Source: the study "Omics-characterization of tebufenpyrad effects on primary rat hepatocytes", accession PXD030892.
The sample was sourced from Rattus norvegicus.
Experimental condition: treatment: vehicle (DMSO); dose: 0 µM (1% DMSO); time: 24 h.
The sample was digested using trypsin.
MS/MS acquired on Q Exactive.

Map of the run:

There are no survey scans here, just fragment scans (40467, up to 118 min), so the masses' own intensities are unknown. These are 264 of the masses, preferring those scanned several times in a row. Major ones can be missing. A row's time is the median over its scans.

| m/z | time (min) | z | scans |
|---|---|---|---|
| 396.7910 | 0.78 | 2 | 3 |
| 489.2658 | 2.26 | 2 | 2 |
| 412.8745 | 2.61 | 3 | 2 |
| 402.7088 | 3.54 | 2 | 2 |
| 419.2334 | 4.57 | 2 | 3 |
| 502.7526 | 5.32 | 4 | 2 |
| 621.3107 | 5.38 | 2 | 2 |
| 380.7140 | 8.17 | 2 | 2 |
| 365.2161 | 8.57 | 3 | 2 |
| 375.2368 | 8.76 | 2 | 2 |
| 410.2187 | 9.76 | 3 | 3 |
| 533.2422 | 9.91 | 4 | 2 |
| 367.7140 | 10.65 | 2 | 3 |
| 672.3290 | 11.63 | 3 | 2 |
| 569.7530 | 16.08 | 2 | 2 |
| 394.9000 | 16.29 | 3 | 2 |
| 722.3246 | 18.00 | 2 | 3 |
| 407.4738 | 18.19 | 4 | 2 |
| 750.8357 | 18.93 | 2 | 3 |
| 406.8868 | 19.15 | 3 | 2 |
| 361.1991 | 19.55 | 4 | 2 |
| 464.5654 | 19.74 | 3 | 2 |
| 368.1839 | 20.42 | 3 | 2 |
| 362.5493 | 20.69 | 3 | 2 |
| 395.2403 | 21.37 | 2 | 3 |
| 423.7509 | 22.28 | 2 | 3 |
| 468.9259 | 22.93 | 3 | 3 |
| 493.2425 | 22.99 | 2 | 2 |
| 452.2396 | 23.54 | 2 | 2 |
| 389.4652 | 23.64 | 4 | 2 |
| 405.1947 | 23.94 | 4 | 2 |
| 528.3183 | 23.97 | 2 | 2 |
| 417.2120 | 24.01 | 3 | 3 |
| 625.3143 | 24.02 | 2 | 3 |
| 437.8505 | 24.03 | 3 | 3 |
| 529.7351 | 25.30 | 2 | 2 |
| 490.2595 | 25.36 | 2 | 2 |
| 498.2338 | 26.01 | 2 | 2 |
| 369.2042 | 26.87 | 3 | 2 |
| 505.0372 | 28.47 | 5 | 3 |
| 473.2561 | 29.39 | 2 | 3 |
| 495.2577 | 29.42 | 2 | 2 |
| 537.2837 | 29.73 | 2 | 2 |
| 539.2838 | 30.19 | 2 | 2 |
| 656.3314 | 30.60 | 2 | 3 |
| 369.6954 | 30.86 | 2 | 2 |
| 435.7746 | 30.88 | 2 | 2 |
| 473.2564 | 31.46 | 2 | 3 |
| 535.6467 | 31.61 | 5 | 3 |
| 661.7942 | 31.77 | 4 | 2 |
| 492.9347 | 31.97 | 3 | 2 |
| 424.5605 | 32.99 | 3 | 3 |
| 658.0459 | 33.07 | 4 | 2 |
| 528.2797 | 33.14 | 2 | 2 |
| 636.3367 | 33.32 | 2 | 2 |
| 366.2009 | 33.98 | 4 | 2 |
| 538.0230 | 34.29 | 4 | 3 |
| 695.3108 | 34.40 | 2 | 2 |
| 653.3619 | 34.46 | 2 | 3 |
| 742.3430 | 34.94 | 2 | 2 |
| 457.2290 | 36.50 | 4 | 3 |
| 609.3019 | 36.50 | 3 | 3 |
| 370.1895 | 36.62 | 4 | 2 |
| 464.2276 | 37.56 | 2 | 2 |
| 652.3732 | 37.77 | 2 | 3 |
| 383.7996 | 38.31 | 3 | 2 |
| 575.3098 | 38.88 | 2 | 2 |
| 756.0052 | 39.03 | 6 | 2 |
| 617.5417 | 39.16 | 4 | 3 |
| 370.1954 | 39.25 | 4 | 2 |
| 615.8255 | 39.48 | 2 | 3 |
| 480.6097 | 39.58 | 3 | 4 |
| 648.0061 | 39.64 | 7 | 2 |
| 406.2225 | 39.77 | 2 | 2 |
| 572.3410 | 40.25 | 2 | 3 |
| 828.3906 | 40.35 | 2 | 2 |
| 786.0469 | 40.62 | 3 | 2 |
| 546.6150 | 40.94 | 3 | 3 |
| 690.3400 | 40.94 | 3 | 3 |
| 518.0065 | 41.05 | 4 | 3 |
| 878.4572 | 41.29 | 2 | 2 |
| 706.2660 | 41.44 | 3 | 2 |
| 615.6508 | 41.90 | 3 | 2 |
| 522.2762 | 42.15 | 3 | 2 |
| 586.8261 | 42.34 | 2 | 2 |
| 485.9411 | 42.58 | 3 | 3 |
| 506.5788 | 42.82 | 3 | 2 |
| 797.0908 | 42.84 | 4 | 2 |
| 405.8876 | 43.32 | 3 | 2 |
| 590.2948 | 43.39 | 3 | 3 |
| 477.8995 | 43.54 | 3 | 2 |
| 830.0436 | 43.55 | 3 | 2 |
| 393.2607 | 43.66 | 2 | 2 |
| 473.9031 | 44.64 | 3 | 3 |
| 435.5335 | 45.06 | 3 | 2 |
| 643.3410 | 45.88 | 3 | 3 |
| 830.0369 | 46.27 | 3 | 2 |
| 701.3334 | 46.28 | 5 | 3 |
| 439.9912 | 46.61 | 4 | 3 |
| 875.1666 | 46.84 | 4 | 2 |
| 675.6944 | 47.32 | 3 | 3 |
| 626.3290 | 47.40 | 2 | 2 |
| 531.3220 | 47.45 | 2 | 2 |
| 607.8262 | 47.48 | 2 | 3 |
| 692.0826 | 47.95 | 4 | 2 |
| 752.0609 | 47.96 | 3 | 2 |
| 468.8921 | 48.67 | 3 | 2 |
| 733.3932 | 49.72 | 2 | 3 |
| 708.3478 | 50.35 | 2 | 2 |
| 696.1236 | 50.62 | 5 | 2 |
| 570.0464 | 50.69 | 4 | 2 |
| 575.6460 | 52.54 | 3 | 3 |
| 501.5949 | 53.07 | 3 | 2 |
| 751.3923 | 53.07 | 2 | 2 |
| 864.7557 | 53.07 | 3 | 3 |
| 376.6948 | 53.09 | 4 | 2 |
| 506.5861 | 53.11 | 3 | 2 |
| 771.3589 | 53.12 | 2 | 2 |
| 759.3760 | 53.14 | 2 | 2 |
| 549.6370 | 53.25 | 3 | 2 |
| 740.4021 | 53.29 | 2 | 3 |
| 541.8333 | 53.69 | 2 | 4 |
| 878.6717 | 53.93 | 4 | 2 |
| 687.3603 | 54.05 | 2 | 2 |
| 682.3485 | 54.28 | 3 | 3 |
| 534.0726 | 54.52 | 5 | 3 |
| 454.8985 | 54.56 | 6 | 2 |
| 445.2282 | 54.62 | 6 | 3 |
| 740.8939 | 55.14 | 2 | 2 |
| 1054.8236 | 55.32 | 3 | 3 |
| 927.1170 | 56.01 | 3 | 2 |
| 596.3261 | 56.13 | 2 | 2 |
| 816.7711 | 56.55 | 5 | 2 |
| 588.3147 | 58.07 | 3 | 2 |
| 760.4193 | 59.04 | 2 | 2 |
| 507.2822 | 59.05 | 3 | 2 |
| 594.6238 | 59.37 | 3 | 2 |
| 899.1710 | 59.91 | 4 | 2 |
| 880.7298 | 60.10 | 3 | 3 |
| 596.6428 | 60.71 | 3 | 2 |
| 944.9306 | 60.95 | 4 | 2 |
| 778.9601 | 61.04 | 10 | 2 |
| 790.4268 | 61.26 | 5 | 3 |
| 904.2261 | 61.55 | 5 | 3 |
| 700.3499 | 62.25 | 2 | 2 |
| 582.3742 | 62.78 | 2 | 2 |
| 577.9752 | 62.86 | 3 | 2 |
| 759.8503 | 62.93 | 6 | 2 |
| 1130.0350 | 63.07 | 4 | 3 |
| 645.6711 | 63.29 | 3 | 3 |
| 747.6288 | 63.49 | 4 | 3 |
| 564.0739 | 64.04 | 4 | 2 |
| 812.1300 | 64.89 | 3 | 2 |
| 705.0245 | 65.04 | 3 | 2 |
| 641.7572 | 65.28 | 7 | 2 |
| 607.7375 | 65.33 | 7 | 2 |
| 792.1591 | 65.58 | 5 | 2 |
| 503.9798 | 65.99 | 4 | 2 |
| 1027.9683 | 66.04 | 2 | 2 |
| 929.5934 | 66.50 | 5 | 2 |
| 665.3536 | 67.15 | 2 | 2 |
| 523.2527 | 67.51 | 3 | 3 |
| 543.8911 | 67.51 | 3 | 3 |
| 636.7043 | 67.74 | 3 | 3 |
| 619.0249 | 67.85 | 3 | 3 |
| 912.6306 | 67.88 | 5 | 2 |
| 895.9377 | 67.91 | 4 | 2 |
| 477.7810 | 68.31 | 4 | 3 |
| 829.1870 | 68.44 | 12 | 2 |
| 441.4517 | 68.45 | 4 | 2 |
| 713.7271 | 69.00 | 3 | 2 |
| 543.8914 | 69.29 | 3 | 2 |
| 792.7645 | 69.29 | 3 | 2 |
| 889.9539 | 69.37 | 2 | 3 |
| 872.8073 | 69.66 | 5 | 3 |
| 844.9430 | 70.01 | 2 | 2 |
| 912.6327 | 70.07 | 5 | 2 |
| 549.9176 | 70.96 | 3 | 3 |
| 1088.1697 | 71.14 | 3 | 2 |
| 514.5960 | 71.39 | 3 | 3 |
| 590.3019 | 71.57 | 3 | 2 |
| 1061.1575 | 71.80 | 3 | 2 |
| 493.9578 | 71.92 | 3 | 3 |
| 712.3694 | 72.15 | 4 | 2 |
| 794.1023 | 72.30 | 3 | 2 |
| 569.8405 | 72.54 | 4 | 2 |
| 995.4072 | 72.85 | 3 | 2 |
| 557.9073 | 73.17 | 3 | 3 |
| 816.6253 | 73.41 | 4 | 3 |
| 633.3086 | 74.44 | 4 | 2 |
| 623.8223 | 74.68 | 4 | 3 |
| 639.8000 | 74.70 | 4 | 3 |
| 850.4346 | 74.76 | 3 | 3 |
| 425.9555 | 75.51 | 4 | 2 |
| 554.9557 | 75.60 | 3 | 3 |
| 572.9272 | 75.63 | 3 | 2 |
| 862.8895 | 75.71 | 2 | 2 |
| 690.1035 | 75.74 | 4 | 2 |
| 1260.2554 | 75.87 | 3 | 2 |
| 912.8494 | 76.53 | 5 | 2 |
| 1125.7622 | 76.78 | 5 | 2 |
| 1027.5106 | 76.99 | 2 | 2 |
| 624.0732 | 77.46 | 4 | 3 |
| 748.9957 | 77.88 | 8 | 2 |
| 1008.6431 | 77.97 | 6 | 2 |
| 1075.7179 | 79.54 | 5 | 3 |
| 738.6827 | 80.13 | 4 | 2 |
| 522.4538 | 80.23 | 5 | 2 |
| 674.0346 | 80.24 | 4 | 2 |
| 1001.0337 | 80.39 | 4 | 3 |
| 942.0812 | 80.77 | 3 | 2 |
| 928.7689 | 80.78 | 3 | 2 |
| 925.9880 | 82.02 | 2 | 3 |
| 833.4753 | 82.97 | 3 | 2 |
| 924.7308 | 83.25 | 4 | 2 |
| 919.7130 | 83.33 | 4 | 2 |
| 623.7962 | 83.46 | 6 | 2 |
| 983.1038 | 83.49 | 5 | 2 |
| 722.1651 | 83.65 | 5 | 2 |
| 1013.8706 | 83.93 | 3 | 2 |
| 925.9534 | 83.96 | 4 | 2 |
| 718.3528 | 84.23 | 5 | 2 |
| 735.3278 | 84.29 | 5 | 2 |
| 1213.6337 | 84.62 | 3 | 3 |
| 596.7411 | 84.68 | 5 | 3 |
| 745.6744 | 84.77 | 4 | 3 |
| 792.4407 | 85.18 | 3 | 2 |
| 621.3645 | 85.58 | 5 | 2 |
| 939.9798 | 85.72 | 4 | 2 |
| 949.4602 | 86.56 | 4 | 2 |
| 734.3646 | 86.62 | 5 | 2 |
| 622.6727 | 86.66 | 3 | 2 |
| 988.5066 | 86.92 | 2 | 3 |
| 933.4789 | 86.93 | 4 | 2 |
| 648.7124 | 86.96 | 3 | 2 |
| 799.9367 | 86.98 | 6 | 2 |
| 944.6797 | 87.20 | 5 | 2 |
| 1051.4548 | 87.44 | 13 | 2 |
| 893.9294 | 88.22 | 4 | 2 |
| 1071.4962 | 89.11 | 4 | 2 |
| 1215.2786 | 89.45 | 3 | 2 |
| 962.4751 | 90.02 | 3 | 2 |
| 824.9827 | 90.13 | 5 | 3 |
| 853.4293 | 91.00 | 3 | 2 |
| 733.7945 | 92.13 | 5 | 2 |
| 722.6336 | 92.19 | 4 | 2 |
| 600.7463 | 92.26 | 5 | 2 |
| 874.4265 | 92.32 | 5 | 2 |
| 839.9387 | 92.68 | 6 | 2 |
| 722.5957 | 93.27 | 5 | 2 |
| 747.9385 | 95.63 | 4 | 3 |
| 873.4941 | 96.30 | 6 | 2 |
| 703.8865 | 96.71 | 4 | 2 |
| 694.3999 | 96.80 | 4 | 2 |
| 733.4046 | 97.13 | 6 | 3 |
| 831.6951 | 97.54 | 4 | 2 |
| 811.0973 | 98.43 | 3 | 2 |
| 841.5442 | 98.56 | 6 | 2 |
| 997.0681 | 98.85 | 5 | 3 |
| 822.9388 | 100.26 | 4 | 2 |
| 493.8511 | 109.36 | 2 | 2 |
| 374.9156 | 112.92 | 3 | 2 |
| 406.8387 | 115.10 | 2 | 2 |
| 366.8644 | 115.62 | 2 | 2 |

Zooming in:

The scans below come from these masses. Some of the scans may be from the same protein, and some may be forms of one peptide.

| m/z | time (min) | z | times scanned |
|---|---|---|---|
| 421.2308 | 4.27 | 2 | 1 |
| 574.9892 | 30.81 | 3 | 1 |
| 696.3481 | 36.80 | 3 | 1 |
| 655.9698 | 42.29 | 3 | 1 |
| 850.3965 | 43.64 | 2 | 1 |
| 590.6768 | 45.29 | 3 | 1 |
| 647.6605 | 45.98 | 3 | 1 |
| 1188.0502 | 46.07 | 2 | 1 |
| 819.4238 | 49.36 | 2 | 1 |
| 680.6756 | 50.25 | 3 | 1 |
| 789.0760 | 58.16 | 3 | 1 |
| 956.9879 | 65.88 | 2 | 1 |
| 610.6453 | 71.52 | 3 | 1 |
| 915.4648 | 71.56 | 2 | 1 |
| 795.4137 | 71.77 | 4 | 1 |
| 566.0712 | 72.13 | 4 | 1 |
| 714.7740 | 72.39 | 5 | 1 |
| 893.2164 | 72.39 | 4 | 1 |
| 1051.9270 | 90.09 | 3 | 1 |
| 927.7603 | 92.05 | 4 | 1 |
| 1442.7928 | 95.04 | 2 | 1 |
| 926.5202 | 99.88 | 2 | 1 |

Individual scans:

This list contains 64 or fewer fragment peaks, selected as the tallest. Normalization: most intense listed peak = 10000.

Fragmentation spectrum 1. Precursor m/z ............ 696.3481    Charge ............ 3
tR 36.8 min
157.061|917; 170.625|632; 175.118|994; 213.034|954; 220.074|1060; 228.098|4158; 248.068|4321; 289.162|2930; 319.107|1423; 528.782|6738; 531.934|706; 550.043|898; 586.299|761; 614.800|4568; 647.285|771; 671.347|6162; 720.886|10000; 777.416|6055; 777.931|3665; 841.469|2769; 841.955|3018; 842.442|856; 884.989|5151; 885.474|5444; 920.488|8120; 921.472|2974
First choice: SC(cam)ASQLVLGDNSPALRENR
Posterior probability: 0.99
From: Aspartate aminotransferase, cytoplasmic (Got1, P13221)
What each peak is: {"y1": 175.118, "a2": 220.074, "b2": 248.068, "y2": 289.162, "b3": 319.107, "y9 2+": 528.782, "y10 2+": 586.299, "y11 2+": 614.800, "b6": 647.285, "y12 2+": 671.347, "y13 2+": 720.886, "y14 2+": 777.416, "y15 2+": 841.469, "y17 2+": 920.488}

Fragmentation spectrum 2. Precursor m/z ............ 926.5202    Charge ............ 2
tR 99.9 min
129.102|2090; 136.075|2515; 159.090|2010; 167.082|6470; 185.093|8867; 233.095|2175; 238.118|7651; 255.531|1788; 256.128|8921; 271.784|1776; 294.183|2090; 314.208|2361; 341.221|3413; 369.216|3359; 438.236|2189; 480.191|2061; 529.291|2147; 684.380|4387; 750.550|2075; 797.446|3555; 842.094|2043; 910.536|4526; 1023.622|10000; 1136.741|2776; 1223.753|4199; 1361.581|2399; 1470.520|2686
First choice: EMPSALSILLLGVAYFK
Posterior probability: 0.90
From: Alpha-2 antiplasmin (Serpinf1, Q68G45)
What each peak is: {"y1-H2O": 129.102, "immonium Y": 136.075, "a2": 233.095, "internal-PSA-H2O": 238.118, "internal-PSA": 256.128, "y2": 294.183, "internal-LSI": 314.208, "internal-LGVA": 341.221, "internal-PSAL": 369.216, "y6": 684.380, "y7": 797.446, "y8": 910.536, "y9": 1023.622, "y11": 1223.753}

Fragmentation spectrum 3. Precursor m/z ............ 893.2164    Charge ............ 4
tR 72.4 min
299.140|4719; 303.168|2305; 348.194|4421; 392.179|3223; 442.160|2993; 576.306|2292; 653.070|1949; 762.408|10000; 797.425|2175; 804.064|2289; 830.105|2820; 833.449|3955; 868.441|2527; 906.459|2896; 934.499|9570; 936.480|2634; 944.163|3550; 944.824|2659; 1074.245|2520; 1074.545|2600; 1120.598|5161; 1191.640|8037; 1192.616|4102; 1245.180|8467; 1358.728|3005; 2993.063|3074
First choice: ALYYDLINNPDIHSTYKELLASVTAPEKNFK via the M+2 peak
Posterior probability: 0.85
Other candidates: none of these (0.15)
From: Alpha-2 antiplasmin (Serpinf1, Q68G45)
What each peak is: {"b3": 348.194, "internal-YDL": 392.179, "internal-YYD": 442.160, "y6": 762.408, "y22 3+": 830.105, "y7": 833.449, "y8": 934.499, "y10": 1120.598, "y11": 1191.640}

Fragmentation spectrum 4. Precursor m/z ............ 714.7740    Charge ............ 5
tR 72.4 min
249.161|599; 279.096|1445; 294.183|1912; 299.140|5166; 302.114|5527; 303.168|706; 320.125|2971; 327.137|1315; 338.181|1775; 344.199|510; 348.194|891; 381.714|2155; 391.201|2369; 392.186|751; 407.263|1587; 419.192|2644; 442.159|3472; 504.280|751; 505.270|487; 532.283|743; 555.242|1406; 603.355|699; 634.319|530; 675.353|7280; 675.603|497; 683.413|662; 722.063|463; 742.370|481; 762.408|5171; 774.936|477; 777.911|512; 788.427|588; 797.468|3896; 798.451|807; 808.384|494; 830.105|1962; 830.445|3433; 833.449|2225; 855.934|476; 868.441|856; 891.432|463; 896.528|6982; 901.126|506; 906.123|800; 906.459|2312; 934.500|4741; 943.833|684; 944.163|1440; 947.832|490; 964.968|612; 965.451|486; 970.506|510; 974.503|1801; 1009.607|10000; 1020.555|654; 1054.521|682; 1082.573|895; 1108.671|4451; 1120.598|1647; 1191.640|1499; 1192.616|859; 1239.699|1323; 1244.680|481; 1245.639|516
First choice: ALYYDLINNPDIHSTYKELLASVTAPEKNFK via the M+2 peak
Posterior probability: 0.80
Other candidates: ALYYDLINN(deam)PDIHSTYKELLASVTAPEKNFK via the M+1 peak (0.05); none of these (0.15)
From: Alpha-2 antiplasmin (Serpinf1, Q68G45)
What each peak is for the first candidate: {"y2": 294.183, "internal-IHS": 338.181, "b3": 348.194, "y6 2+": 381.714, "y3-NH3": 391.201, "internal-YYD": 442.159, "internal-YDLI": 505.270, "internal-LYYD": 555.242, "y6": 762.408, "y22 3+": 830.105, "y22 3+ iso1": 830.445, "y7": 833.449, "y24 3+": 906.123, "y24 3+ iso1": 906.459, "y8": 934.500, "y25 3+": 943.833, "y25 3+ iso1": 944.163, "y10": 1120.598, "y11": 1191.640, "y22 2+": 1244.680}

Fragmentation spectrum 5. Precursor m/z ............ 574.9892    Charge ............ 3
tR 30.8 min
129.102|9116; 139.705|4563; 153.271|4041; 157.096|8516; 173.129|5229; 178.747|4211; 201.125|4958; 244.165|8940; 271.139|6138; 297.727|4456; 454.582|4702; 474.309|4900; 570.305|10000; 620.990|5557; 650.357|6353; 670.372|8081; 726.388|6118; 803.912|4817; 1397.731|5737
First choice: VGNLTVVGKEHDSVLR
Posterior probability: 0.90
From: Aspartate aminotransferase, cytoplasmic (Got1, P13221)
What each peak is: {"a2": 129.102, "b2": 157.096, "internal-TV-CO": 173.129, "internal-TV": 201.125, "b3": 271.139, "y4": 474.309, "y10 2+": 570.305, "y12 2+": 670.372, "y6": 726.388}

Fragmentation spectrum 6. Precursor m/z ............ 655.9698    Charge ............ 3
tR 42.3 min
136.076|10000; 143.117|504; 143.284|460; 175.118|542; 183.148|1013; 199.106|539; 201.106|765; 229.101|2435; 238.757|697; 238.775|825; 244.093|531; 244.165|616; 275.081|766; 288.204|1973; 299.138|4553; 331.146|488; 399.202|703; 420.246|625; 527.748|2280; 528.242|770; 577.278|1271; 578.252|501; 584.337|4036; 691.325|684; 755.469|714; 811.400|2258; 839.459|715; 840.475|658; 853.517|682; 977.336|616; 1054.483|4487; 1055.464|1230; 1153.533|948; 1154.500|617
First choice: YYGC(cam)GLVVPEHLENC(cam)R
Posterior probability: 0.90
From: Arsenite methyltransferase (As3mt, Q8VHT6)
What each peak is: {"immonium Y": 136.076, "y1": 175.118, "internal-EN": 244.093, "internal-NC(cam)": 275.081, "a2": 299.138, "internal-C(cam)GL": 331.146, "y8 2+": 527.748, "y9 2+": 577.278, "y5": 691.325, "y14-H2O 2+": 811.400, "y8": 1054.483, "y9": 1153.533}

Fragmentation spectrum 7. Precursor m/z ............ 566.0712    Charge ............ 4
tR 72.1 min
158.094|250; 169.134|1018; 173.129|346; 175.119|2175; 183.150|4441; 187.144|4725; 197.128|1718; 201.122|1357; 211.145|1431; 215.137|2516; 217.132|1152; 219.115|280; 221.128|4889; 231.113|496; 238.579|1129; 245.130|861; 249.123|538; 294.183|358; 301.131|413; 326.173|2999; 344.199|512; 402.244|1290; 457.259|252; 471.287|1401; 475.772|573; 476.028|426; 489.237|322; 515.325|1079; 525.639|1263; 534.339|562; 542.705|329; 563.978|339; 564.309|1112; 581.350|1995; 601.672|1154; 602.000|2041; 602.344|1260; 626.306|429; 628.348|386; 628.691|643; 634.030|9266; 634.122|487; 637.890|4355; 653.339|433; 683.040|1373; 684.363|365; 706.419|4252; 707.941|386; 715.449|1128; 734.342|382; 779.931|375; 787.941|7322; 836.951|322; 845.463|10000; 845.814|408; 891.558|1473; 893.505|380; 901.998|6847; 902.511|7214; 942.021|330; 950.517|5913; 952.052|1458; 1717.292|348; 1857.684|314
First choice: LTFPLDYHLNRPFIFVLR
Posterior probability: 0.99
From: Alpha-2 antiplasmin (Serpinf1, Q68G45)
What each peak is: {"y1-NH3": 158.094, "y1": 175.119, "internal-PL-CO": 183.150, "a2": 187.144, "b2-H2O": 197.128, "internal-PL": 211.145, "b2": 215.137, "internal-FP-CO": 217.132, "internal-TF-CO": 221.128, "internal-TF-H2O": 231.113, "internal-FP": 245.130, "internal-TF": 249.123, "internal-YH": 301.131, "internal-PLD": 326.173, "b3-H2O": 344.199, "y11 3+": 471.287, "y15 4+": 475.772, "y12 3+": 525.639, "y4": 534.339, "y13 3+": 563.978, "y9 2+": 581.350, "y14 3+": 601.672, "y15 3+": 634.030, "y10 2+": 637.890, "y16 3+": 683.040, "y11 2+": 706.419, "y12 2+": 787.941, "y13-NH3 2+": 836.951, "y13 2+": 845.463, "y7": 891.558, "y14-NH3 2+": 893.505, "y14 2+": 901.998, "y15-NH3 2+": 942.021, "y15 2+": 950.517}

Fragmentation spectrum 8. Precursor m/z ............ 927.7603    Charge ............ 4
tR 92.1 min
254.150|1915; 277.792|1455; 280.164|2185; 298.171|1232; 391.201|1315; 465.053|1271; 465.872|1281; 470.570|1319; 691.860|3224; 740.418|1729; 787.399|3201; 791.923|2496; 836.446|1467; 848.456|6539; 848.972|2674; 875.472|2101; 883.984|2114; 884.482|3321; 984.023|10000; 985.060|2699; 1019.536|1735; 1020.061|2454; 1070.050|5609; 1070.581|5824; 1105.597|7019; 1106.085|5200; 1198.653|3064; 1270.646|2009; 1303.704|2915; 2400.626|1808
First choice: SGAVSTGNILLSPLSVATALSALSLGAEQRTESVIHR via the M+2 peak
Posterior probability: 0.90
From: Alpha-2 antiplasmin (Serpinf1, Q68G45)
What each peak is: {"y12 2+": 691.860, "y6": 740.418, "b9": 787.399, "y14 2+": 791.923, "y15 2+": 848.456, "y16-NH3 2+": 875.472, "y16 2+": 883.984, "y16 2+ iso1": 884.482, "y18 2+": 984.023, "y19 2+": 1019.536, "y21 2+": 1105.597, "y23 2+": 1198.653, "y25 2+": 1303.704}

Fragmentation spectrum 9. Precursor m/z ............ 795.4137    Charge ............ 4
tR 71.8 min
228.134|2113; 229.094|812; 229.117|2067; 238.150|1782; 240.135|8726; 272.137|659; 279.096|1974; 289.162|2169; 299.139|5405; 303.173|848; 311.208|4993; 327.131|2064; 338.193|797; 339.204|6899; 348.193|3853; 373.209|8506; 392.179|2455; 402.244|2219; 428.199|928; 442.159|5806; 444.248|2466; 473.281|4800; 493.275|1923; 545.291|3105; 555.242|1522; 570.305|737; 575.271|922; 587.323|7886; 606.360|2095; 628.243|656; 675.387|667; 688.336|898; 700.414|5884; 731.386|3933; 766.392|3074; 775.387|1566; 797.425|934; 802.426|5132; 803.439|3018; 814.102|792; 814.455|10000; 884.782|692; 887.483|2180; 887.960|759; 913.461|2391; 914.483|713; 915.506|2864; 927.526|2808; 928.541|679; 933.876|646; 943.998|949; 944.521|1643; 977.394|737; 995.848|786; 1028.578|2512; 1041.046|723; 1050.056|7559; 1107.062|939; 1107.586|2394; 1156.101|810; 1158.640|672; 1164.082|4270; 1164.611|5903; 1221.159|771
First choice: ALYYDLINNPDIHSTYKELLASVTAPEK
Posterior probability: 0.99
From: Alpha-2 antiplasmin (Serpinf1, Q68G45)
What each peak is: {"internal-NPD": 327.131, "b3": 348.193, "y3": 373.209, "internal-YDL": 392.179, "internal-YYD": 442.159, "y4": 444.248, "y5": 545.291, "internal-LYYD": 555.242, "y7": 731.386, "y8": 802.426, "y22 3+": 814.102, "y16 2+": 887.483, "y9": 915.506, "y17 2+": 943.998, "y10": 1028.578, "y19-H2O 2+": 1041.046, "y19 2+": 1050.056, "y20 2+": 1107.062, "y21 2+": 1164.082}

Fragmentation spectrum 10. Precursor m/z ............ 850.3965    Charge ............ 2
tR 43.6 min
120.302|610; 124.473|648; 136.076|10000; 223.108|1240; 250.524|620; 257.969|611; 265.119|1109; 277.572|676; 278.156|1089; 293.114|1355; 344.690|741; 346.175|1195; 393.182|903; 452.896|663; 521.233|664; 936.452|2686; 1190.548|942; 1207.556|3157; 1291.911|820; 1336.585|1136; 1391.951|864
First choice: LSYEGDVTNSLQDMK
Posterior probability: 0.90
From: Alpha-2 antiplasmin (Serpinf1, Q68G45)
What each peak is: {"immonium Y": 136.076, "internal-YE-CO": 265.119, "y2": 278.156, "internal-YE": 293.114, "b3-H2O": 346.175, "y3": 393.182, "y4": 521.233, "y8": 936.452, "y11-NH3": 1190.548, "y11": 1207.556, "y12": 1336.585}

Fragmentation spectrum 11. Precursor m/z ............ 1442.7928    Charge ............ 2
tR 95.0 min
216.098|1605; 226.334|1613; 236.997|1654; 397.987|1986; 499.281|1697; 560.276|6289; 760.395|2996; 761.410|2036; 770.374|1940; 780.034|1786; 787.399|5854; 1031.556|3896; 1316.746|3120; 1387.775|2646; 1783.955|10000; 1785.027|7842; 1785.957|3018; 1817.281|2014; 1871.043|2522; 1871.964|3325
First choice: SGAVSTGNILLSPLSVATALSALSLGAEQR via the M+1 peak
Posterior probability: 0.60
Other candidates: none of these (0.40)
From: Alpha-2 antiplasmin (Serpinf1, Q68G45), if the peptide is right
What each peak is: {"b3": 216.098, "b7": 560.276, "y7": 760.395, "b9-NH3": 770.374, "b9": 787.399, "y10": 1031.556, "y13": 1316.746, "y14": 1387.775, "y19": 1871.043}

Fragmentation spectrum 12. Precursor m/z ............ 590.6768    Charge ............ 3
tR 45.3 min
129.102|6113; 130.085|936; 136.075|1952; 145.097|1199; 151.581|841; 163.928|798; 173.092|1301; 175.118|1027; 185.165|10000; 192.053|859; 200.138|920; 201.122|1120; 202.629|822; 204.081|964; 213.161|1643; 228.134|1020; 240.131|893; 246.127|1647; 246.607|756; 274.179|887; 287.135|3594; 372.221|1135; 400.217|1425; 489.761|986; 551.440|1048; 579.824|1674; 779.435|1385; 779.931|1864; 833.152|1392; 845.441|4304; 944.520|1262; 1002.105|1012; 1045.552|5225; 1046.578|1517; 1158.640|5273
First choice: LVTANIITVGNKELER
Posterior probability: 0.90
From: Arsenite methyltransferase (As3mt, Q8VHT6)
What each peak is: {"internal-TA-CO": 145.097, "internal-TA": 173.092, "y1": 175.118, "a2": 185.165, "internal-NI-CO": 200.138, "internal-VT": 201.122, "b2": 213.161, "internal-NI": 228.134, "y2-NH3": 287.135, "y3-NH3": 400.217, "y10 2+": 579.824, "y14 2+": 779.435, "y14 2+ iso1": 779.931, "y7": 845.441, "y8": 944.520, "y9": 1045.552, "y10": 1158.640}

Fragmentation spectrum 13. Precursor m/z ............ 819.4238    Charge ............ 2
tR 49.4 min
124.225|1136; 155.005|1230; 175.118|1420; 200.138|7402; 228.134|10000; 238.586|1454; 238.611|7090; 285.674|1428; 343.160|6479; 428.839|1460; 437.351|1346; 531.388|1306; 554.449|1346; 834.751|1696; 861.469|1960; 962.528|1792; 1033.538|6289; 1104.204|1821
First choice: NLDYVATSINEAVTK
Posterior probability: 0.90
From: Aspartate aminotransferase, cytoplasmic (Got1, P13221)
What each peak is: {"a2": 200.138, "b2": 228.134, "b3": 343.160, "y8": 861.469, "y9": 962.528, "y10": 1033.538}

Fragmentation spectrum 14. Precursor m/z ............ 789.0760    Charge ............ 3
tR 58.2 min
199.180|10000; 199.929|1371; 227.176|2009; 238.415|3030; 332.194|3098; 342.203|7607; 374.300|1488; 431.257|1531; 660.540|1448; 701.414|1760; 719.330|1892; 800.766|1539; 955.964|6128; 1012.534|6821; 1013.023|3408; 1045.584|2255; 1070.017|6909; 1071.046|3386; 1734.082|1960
First choice: ILDLGSGSGRDC(cam)YVLSQLVGQK
Posterior probability: 0.60
Other candidates: none of these (0.40)
From: Arsenite methyltransferase (As3mt, Q8VHT6), if the peptide is right
What each peak is: {"a2": 199.180, "b2": 227.176, "y3": 332.194, "b3": 342.203, "y4": 431.257, "y18 2+": 955.964, "y19 2+": 1012.534, "y20 2+": 1070.017}

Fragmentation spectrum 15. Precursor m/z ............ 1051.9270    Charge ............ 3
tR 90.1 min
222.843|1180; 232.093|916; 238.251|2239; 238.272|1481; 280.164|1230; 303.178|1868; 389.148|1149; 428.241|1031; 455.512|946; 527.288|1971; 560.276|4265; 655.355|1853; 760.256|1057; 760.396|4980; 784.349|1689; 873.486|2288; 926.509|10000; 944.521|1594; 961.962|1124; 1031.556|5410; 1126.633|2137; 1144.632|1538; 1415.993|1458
First choice: LRSGAVSTGNILLSPLSVATALSALSLGAEQR via the M+1 peak
Posterior probability: 0.60
Other candidates: none of these (0.40)
From: Alpha-2 antiplasmin (Serpinf1, Q68G45), if the peptide is right
What each peak is: {"y2": 303.178, "y8-H2O 2+": 428.241, "y5": 560.276, "y6-H2O": 655.355, "y7": 760.396, "y8": 873.486, "y9-H2O": 926.509, "y9": 944.521, "y10": 1031.556, "y11-H2O": 1126.633, "y11": 1144.632}

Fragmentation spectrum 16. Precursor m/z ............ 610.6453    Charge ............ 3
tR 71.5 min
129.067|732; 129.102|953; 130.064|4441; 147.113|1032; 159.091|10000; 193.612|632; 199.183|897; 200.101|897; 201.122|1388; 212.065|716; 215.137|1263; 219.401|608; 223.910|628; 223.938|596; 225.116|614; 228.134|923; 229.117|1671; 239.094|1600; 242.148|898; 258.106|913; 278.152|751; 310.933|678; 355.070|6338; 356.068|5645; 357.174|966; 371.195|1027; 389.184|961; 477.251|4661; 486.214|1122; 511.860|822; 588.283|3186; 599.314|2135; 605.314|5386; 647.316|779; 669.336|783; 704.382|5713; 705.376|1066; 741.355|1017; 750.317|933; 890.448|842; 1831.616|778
First choice: IDLQEINNWVQAQMK
Posterior probability: 0.99
From: Alpha-2 antiplasmin (Serpinf1, Q68G45)
What each peak is: {"y1-H2O": 129.102, "y1": 147.113, "immonium W": 159.091, "a2": 201.122, "internal-IN": 228.134, "b2": 229.117, "y2": 278.152, "internal-LQE": 371.195, "y3-NH3": 389.184, "y4": 477.251, "y5-NH3": 588.283, "b5": 599.314, "y5": 605.314, "y6": 704.382, "y7": 890.448}

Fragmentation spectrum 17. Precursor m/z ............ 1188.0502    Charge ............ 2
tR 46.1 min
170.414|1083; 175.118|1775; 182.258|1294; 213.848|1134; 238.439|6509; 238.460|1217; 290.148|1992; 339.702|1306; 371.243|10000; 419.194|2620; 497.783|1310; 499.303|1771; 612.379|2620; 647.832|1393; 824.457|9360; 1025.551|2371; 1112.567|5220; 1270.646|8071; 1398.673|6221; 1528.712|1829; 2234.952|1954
First choice: AAFEWNEEGAGTSSNPDLQPVR
Posterior probability: 0.99
From: Alpha-2 antiplasmin (Serpinf1, Q68G45)
What each peak is: {"y1": 175.118, "b3": 290.148, "y3": 371.243, "b4": 419.194, "y4": 499.303, "y5": 612.379, "y7": 824.457, "y9": 1025.551, "y10": 1112.567, "y12": 1270.646, "y14": 1398.673}

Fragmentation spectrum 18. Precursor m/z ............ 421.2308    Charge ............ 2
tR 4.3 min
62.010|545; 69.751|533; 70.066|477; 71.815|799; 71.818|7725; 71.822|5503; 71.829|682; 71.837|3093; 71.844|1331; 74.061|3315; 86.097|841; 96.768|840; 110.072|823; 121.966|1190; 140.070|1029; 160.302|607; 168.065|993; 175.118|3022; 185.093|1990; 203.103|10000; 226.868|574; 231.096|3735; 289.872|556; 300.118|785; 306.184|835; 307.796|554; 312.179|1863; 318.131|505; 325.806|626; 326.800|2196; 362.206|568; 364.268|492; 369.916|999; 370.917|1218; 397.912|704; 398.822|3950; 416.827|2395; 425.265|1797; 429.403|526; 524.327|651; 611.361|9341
First choice: TESVIHR
Posterior probability: 0.99
From: Alpha-2 antiplasmin (Serpinf1, Q68G45)
What each peak is: {"a1": 74.061, "immonium L/I": 86.097, "immonium H": 110.072, "y1": 175.118, "a2": 203.103, "b2": 231.096, "b3-H2O": 300.118, "y5 2+": 306.184, "y2": 312.179, "b3": 318.131, "y3": 425.265, "y4": 524.327, "y5": 611.361}

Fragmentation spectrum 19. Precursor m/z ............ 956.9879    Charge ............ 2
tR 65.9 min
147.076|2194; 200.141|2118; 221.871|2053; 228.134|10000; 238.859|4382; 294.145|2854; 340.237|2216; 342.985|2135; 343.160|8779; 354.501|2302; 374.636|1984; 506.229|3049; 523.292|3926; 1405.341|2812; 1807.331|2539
First choice: NLDYVATSINEAVTKFQ
Posterior probability: 0.90
From: Aspartate aminotransferase, cytoplasmic (Got1, P13221)
What each peak is: {"y1": 147.076, "a2": 200.141, "b2": 228.134, "y2": 294.145, "b3": 343.160, "b4": 506.229, "y4": 523.292}

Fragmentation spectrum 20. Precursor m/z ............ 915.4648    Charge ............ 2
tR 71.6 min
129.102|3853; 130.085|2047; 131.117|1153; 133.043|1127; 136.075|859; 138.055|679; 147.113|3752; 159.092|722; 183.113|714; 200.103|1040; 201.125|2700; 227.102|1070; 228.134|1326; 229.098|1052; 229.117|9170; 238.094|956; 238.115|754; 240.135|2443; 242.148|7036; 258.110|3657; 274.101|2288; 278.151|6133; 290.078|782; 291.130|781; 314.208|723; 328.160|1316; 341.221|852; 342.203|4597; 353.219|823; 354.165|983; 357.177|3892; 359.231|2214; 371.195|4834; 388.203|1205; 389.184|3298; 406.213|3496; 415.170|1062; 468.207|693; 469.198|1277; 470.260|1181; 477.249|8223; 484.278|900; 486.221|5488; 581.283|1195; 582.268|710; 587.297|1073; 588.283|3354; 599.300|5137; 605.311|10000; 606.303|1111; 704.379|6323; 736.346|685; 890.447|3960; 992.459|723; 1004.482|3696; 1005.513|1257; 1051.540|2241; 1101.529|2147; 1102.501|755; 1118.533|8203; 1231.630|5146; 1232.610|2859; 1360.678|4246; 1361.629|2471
Same neutral mass as scan 16, in a different charge state and at about the same time. The peaks in common include scan 16's b2, b5, y1, y2, y4, y5, y6 and y7.
First choice: IDLQEINNWVQAQMK
Posterior probability: 0.99
From: Alpha-2 antiplasmin (Serpinf1, Q68G45)
What each peak is: {"y1-H2O": 129.102, "y1-NH3": 130.085, "y1": 147.113, "immonium W": 159.092, "internal-QA": 200.103, "a2": 201.125, "internal-IN": 228.134, "b2": 229.117, "internal-LQ": 242.148, "internal-QE": 258.110, "y2": 278.151, "a3": 314.208, "internal-QAQ": 328.160, "b3": 342.203, "internal-DLQ": 357.177, "internal-LQE": 371.195, "y3-H2O": 388.203, "y3-NH3": 389.184, "y3": 406.213, "internal-NNW": 415.170, "b4": 470.260, "y4": 477.249, "internal-LQEI": 484.278, "internal-DLQE": 486.221, "b5-H2O": 581.283, "b5-NH3": 582.268, "y5-NH3": 588.283, "b5": 599.300, "y5": 605.311, "y6": 704.379, "y12-NH3 2+": 736.346, "y7": 890.447, "y8": 1004.482, "y9-NH3": 1101.529, "y9": 1118.533, "y10": 1231.630, "y11": 1360.678}

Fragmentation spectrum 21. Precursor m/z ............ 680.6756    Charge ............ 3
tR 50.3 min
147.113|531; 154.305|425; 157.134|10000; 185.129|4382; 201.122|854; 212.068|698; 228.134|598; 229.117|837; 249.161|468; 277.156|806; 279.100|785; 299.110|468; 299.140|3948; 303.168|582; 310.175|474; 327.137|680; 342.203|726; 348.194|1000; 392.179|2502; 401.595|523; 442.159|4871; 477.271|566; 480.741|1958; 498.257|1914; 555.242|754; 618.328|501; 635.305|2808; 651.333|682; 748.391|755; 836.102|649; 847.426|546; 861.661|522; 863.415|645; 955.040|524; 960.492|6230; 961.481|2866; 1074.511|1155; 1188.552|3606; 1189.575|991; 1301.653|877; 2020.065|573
First choice: ALYYDLINNPDIHSTYK
Posterior probability: 0.99
From: Alpha-2 antiplasmin (Serpinf1, Q68G45)
What each peak is: {"y1": 147.113, "a2": 157.134, "b2": 185.129, "internal-DL-CO": 201.122, "internal-IN": 228.134, "internal-DL": 229.117, "internal-LY-CO": 249.161, "internal-LY": 277.156, "y2": 310.175, "internal-DLI": 342.203, "b3": 348.194, "internal-YDL": 392.179, "internal-YYD": 442.159, "y8 2+": 480.741, "y4": 498.257, "internal-LYYD": 555.242, "y5": 635.305, "y11 2+": 651.333, "y6": 748.391, "y7": 863.415, "y8": 960.492, "y9": 1074.511, "y10": 1188.552, "y11": 1301.653}

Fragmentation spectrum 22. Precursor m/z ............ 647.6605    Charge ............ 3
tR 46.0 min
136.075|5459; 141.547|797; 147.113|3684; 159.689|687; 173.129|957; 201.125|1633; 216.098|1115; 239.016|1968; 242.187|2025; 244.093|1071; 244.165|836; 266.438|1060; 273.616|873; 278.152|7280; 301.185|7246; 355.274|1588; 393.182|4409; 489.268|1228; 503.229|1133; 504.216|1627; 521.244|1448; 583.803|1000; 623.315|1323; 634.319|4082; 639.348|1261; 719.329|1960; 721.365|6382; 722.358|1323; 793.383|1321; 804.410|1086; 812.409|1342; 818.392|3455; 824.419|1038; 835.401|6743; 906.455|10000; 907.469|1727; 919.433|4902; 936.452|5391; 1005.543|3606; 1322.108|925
Relative to scan 10, this peptide measures about 241.18 Da heavier. Recurring here: scan 10's y2, y3, y4 and y8.
First choice: LKLSYEGDVTNSLQDMK
Posterior probability: 0.99
From: Alpha-2 antiplasmin (Serpinf1, Q68G45)
What each peak is: {"immonium Y": 136.075, "y1": 147.113, "internal-LS-CO": 173.129, "internal-LS": 201.125, "internal-TN": 216.098, "b2": 242.187, "internal-QD": 244.093, "y2": 278.152, "b3": 355.274, "y3": 393.182, "y4-H2O": 503.229, "y4-NH3": 504.216, "y4": 521.244, "y5": 634.319, "y6": 721.365, "y7": 835.401, "b8": 906.455, "y8-NH3": 919.433, "y8": 936.452, "b9": 1005.543}

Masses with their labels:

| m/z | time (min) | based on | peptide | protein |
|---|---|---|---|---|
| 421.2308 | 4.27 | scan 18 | TESVIHR | Serpinf1 |
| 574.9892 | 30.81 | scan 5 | VGNLTVVGKEHDSVLR | Got1 |
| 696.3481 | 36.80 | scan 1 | SC(cam)ASQLVLGDNSPALRENR | Got1 |
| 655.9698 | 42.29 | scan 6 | YYGC(cam)GLVVPEHLENC(cam)R | As3mt |
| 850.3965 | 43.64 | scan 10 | LSYEGDVTNSLQDMK | Serpinf1 |
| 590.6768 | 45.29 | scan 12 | LVTANIITVGNKELER | As3mt |
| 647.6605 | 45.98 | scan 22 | LKLSYEGDVTNSLQDMK | Serpinf1 |
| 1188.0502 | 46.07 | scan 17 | AAFEWNEEGAGTSSNPDLQPVR | Serpinf1 |
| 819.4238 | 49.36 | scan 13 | NLDYVATSINEAVTK | Got1 |
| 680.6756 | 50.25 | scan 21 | ALYYDLINNPDIHSTYK | Serpinf1 |
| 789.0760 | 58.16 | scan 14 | ILDLGSGSGRDC(cam)YVLSQLVGQK (uncertain) | As3mt, if the peptide is right |
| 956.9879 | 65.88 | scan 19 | NLDYVATSINEAVTKFQ | Got1 |
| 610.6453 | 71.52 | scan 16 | IDLQEINNWVQAQMK | Serpinf1 |
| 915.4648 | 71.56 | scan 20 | IDLQEINNWVQAQMK | Serpinf1 |
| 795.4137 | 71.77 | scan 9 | ALYYDLINNPDIHSTYKELLASVTAPEK | Serpinf1 |
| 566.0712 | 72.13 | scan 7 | LTFPLDYHLNRPFIFVLR | Serpinf1 |
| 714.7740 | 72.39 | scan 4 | ALYYDLINNPDIHSTYKELLASVTAPEKNFK via the M+2 peak (uncertain) | Serpinf1 |
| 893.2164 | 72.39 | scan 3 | ALYYDLINNPDIHSTYKELLASVTAPEKNFK via the M+2 peak | Serpinf1 |
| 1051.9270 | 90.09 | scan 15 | LRSGAVSTGNILLSPLSVATALSALSLGAEQR via the M+1 peak (uncertain) | Serpinf1, if the peptide is right |
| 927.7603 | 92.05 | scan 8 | SGAVSTGNILLSPLSVATALSALSLGAEQRTESVIHR via the M+2 peak | Serpinf1 |
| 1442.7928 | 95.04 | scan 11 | SGAVSTGNILLSPLSVATALSALSLGAEQR via the M+1 peak (uncertain) | Serpinf1, if the peptide is right |
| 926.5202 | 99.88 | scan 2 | EMPSALSILLLGVAYFK | Serpinf1 |

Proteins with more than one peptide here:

- Scans 1, 5, 13 and 19: 4 peptides of Aspartate aminotransferase, cytoplasmic (Got1, P13221). These scans cover residues 82-100, 268-283 and 397-413 of its 413 residues.
- Scans 2, 3, 4, 7, 8, 9, 10, 16, 17, 18, 20, 21 and 22: 11 peptides of Alpha-2 antiplasmin (Serpinf1, Q68G45). These scans cover residues 70-137, 175-189, 198-214, 317-333 and 360-399 of its 418 residues. Scans 11 and 15 may belong here too.
- Scans 6 and 12: 2 peptides of Arsenite methyltransferase (As3mt, Q8VHT6). These scans cover residues 58-73 and 230-245 of its 369 residues. Scan 14 may belong here too.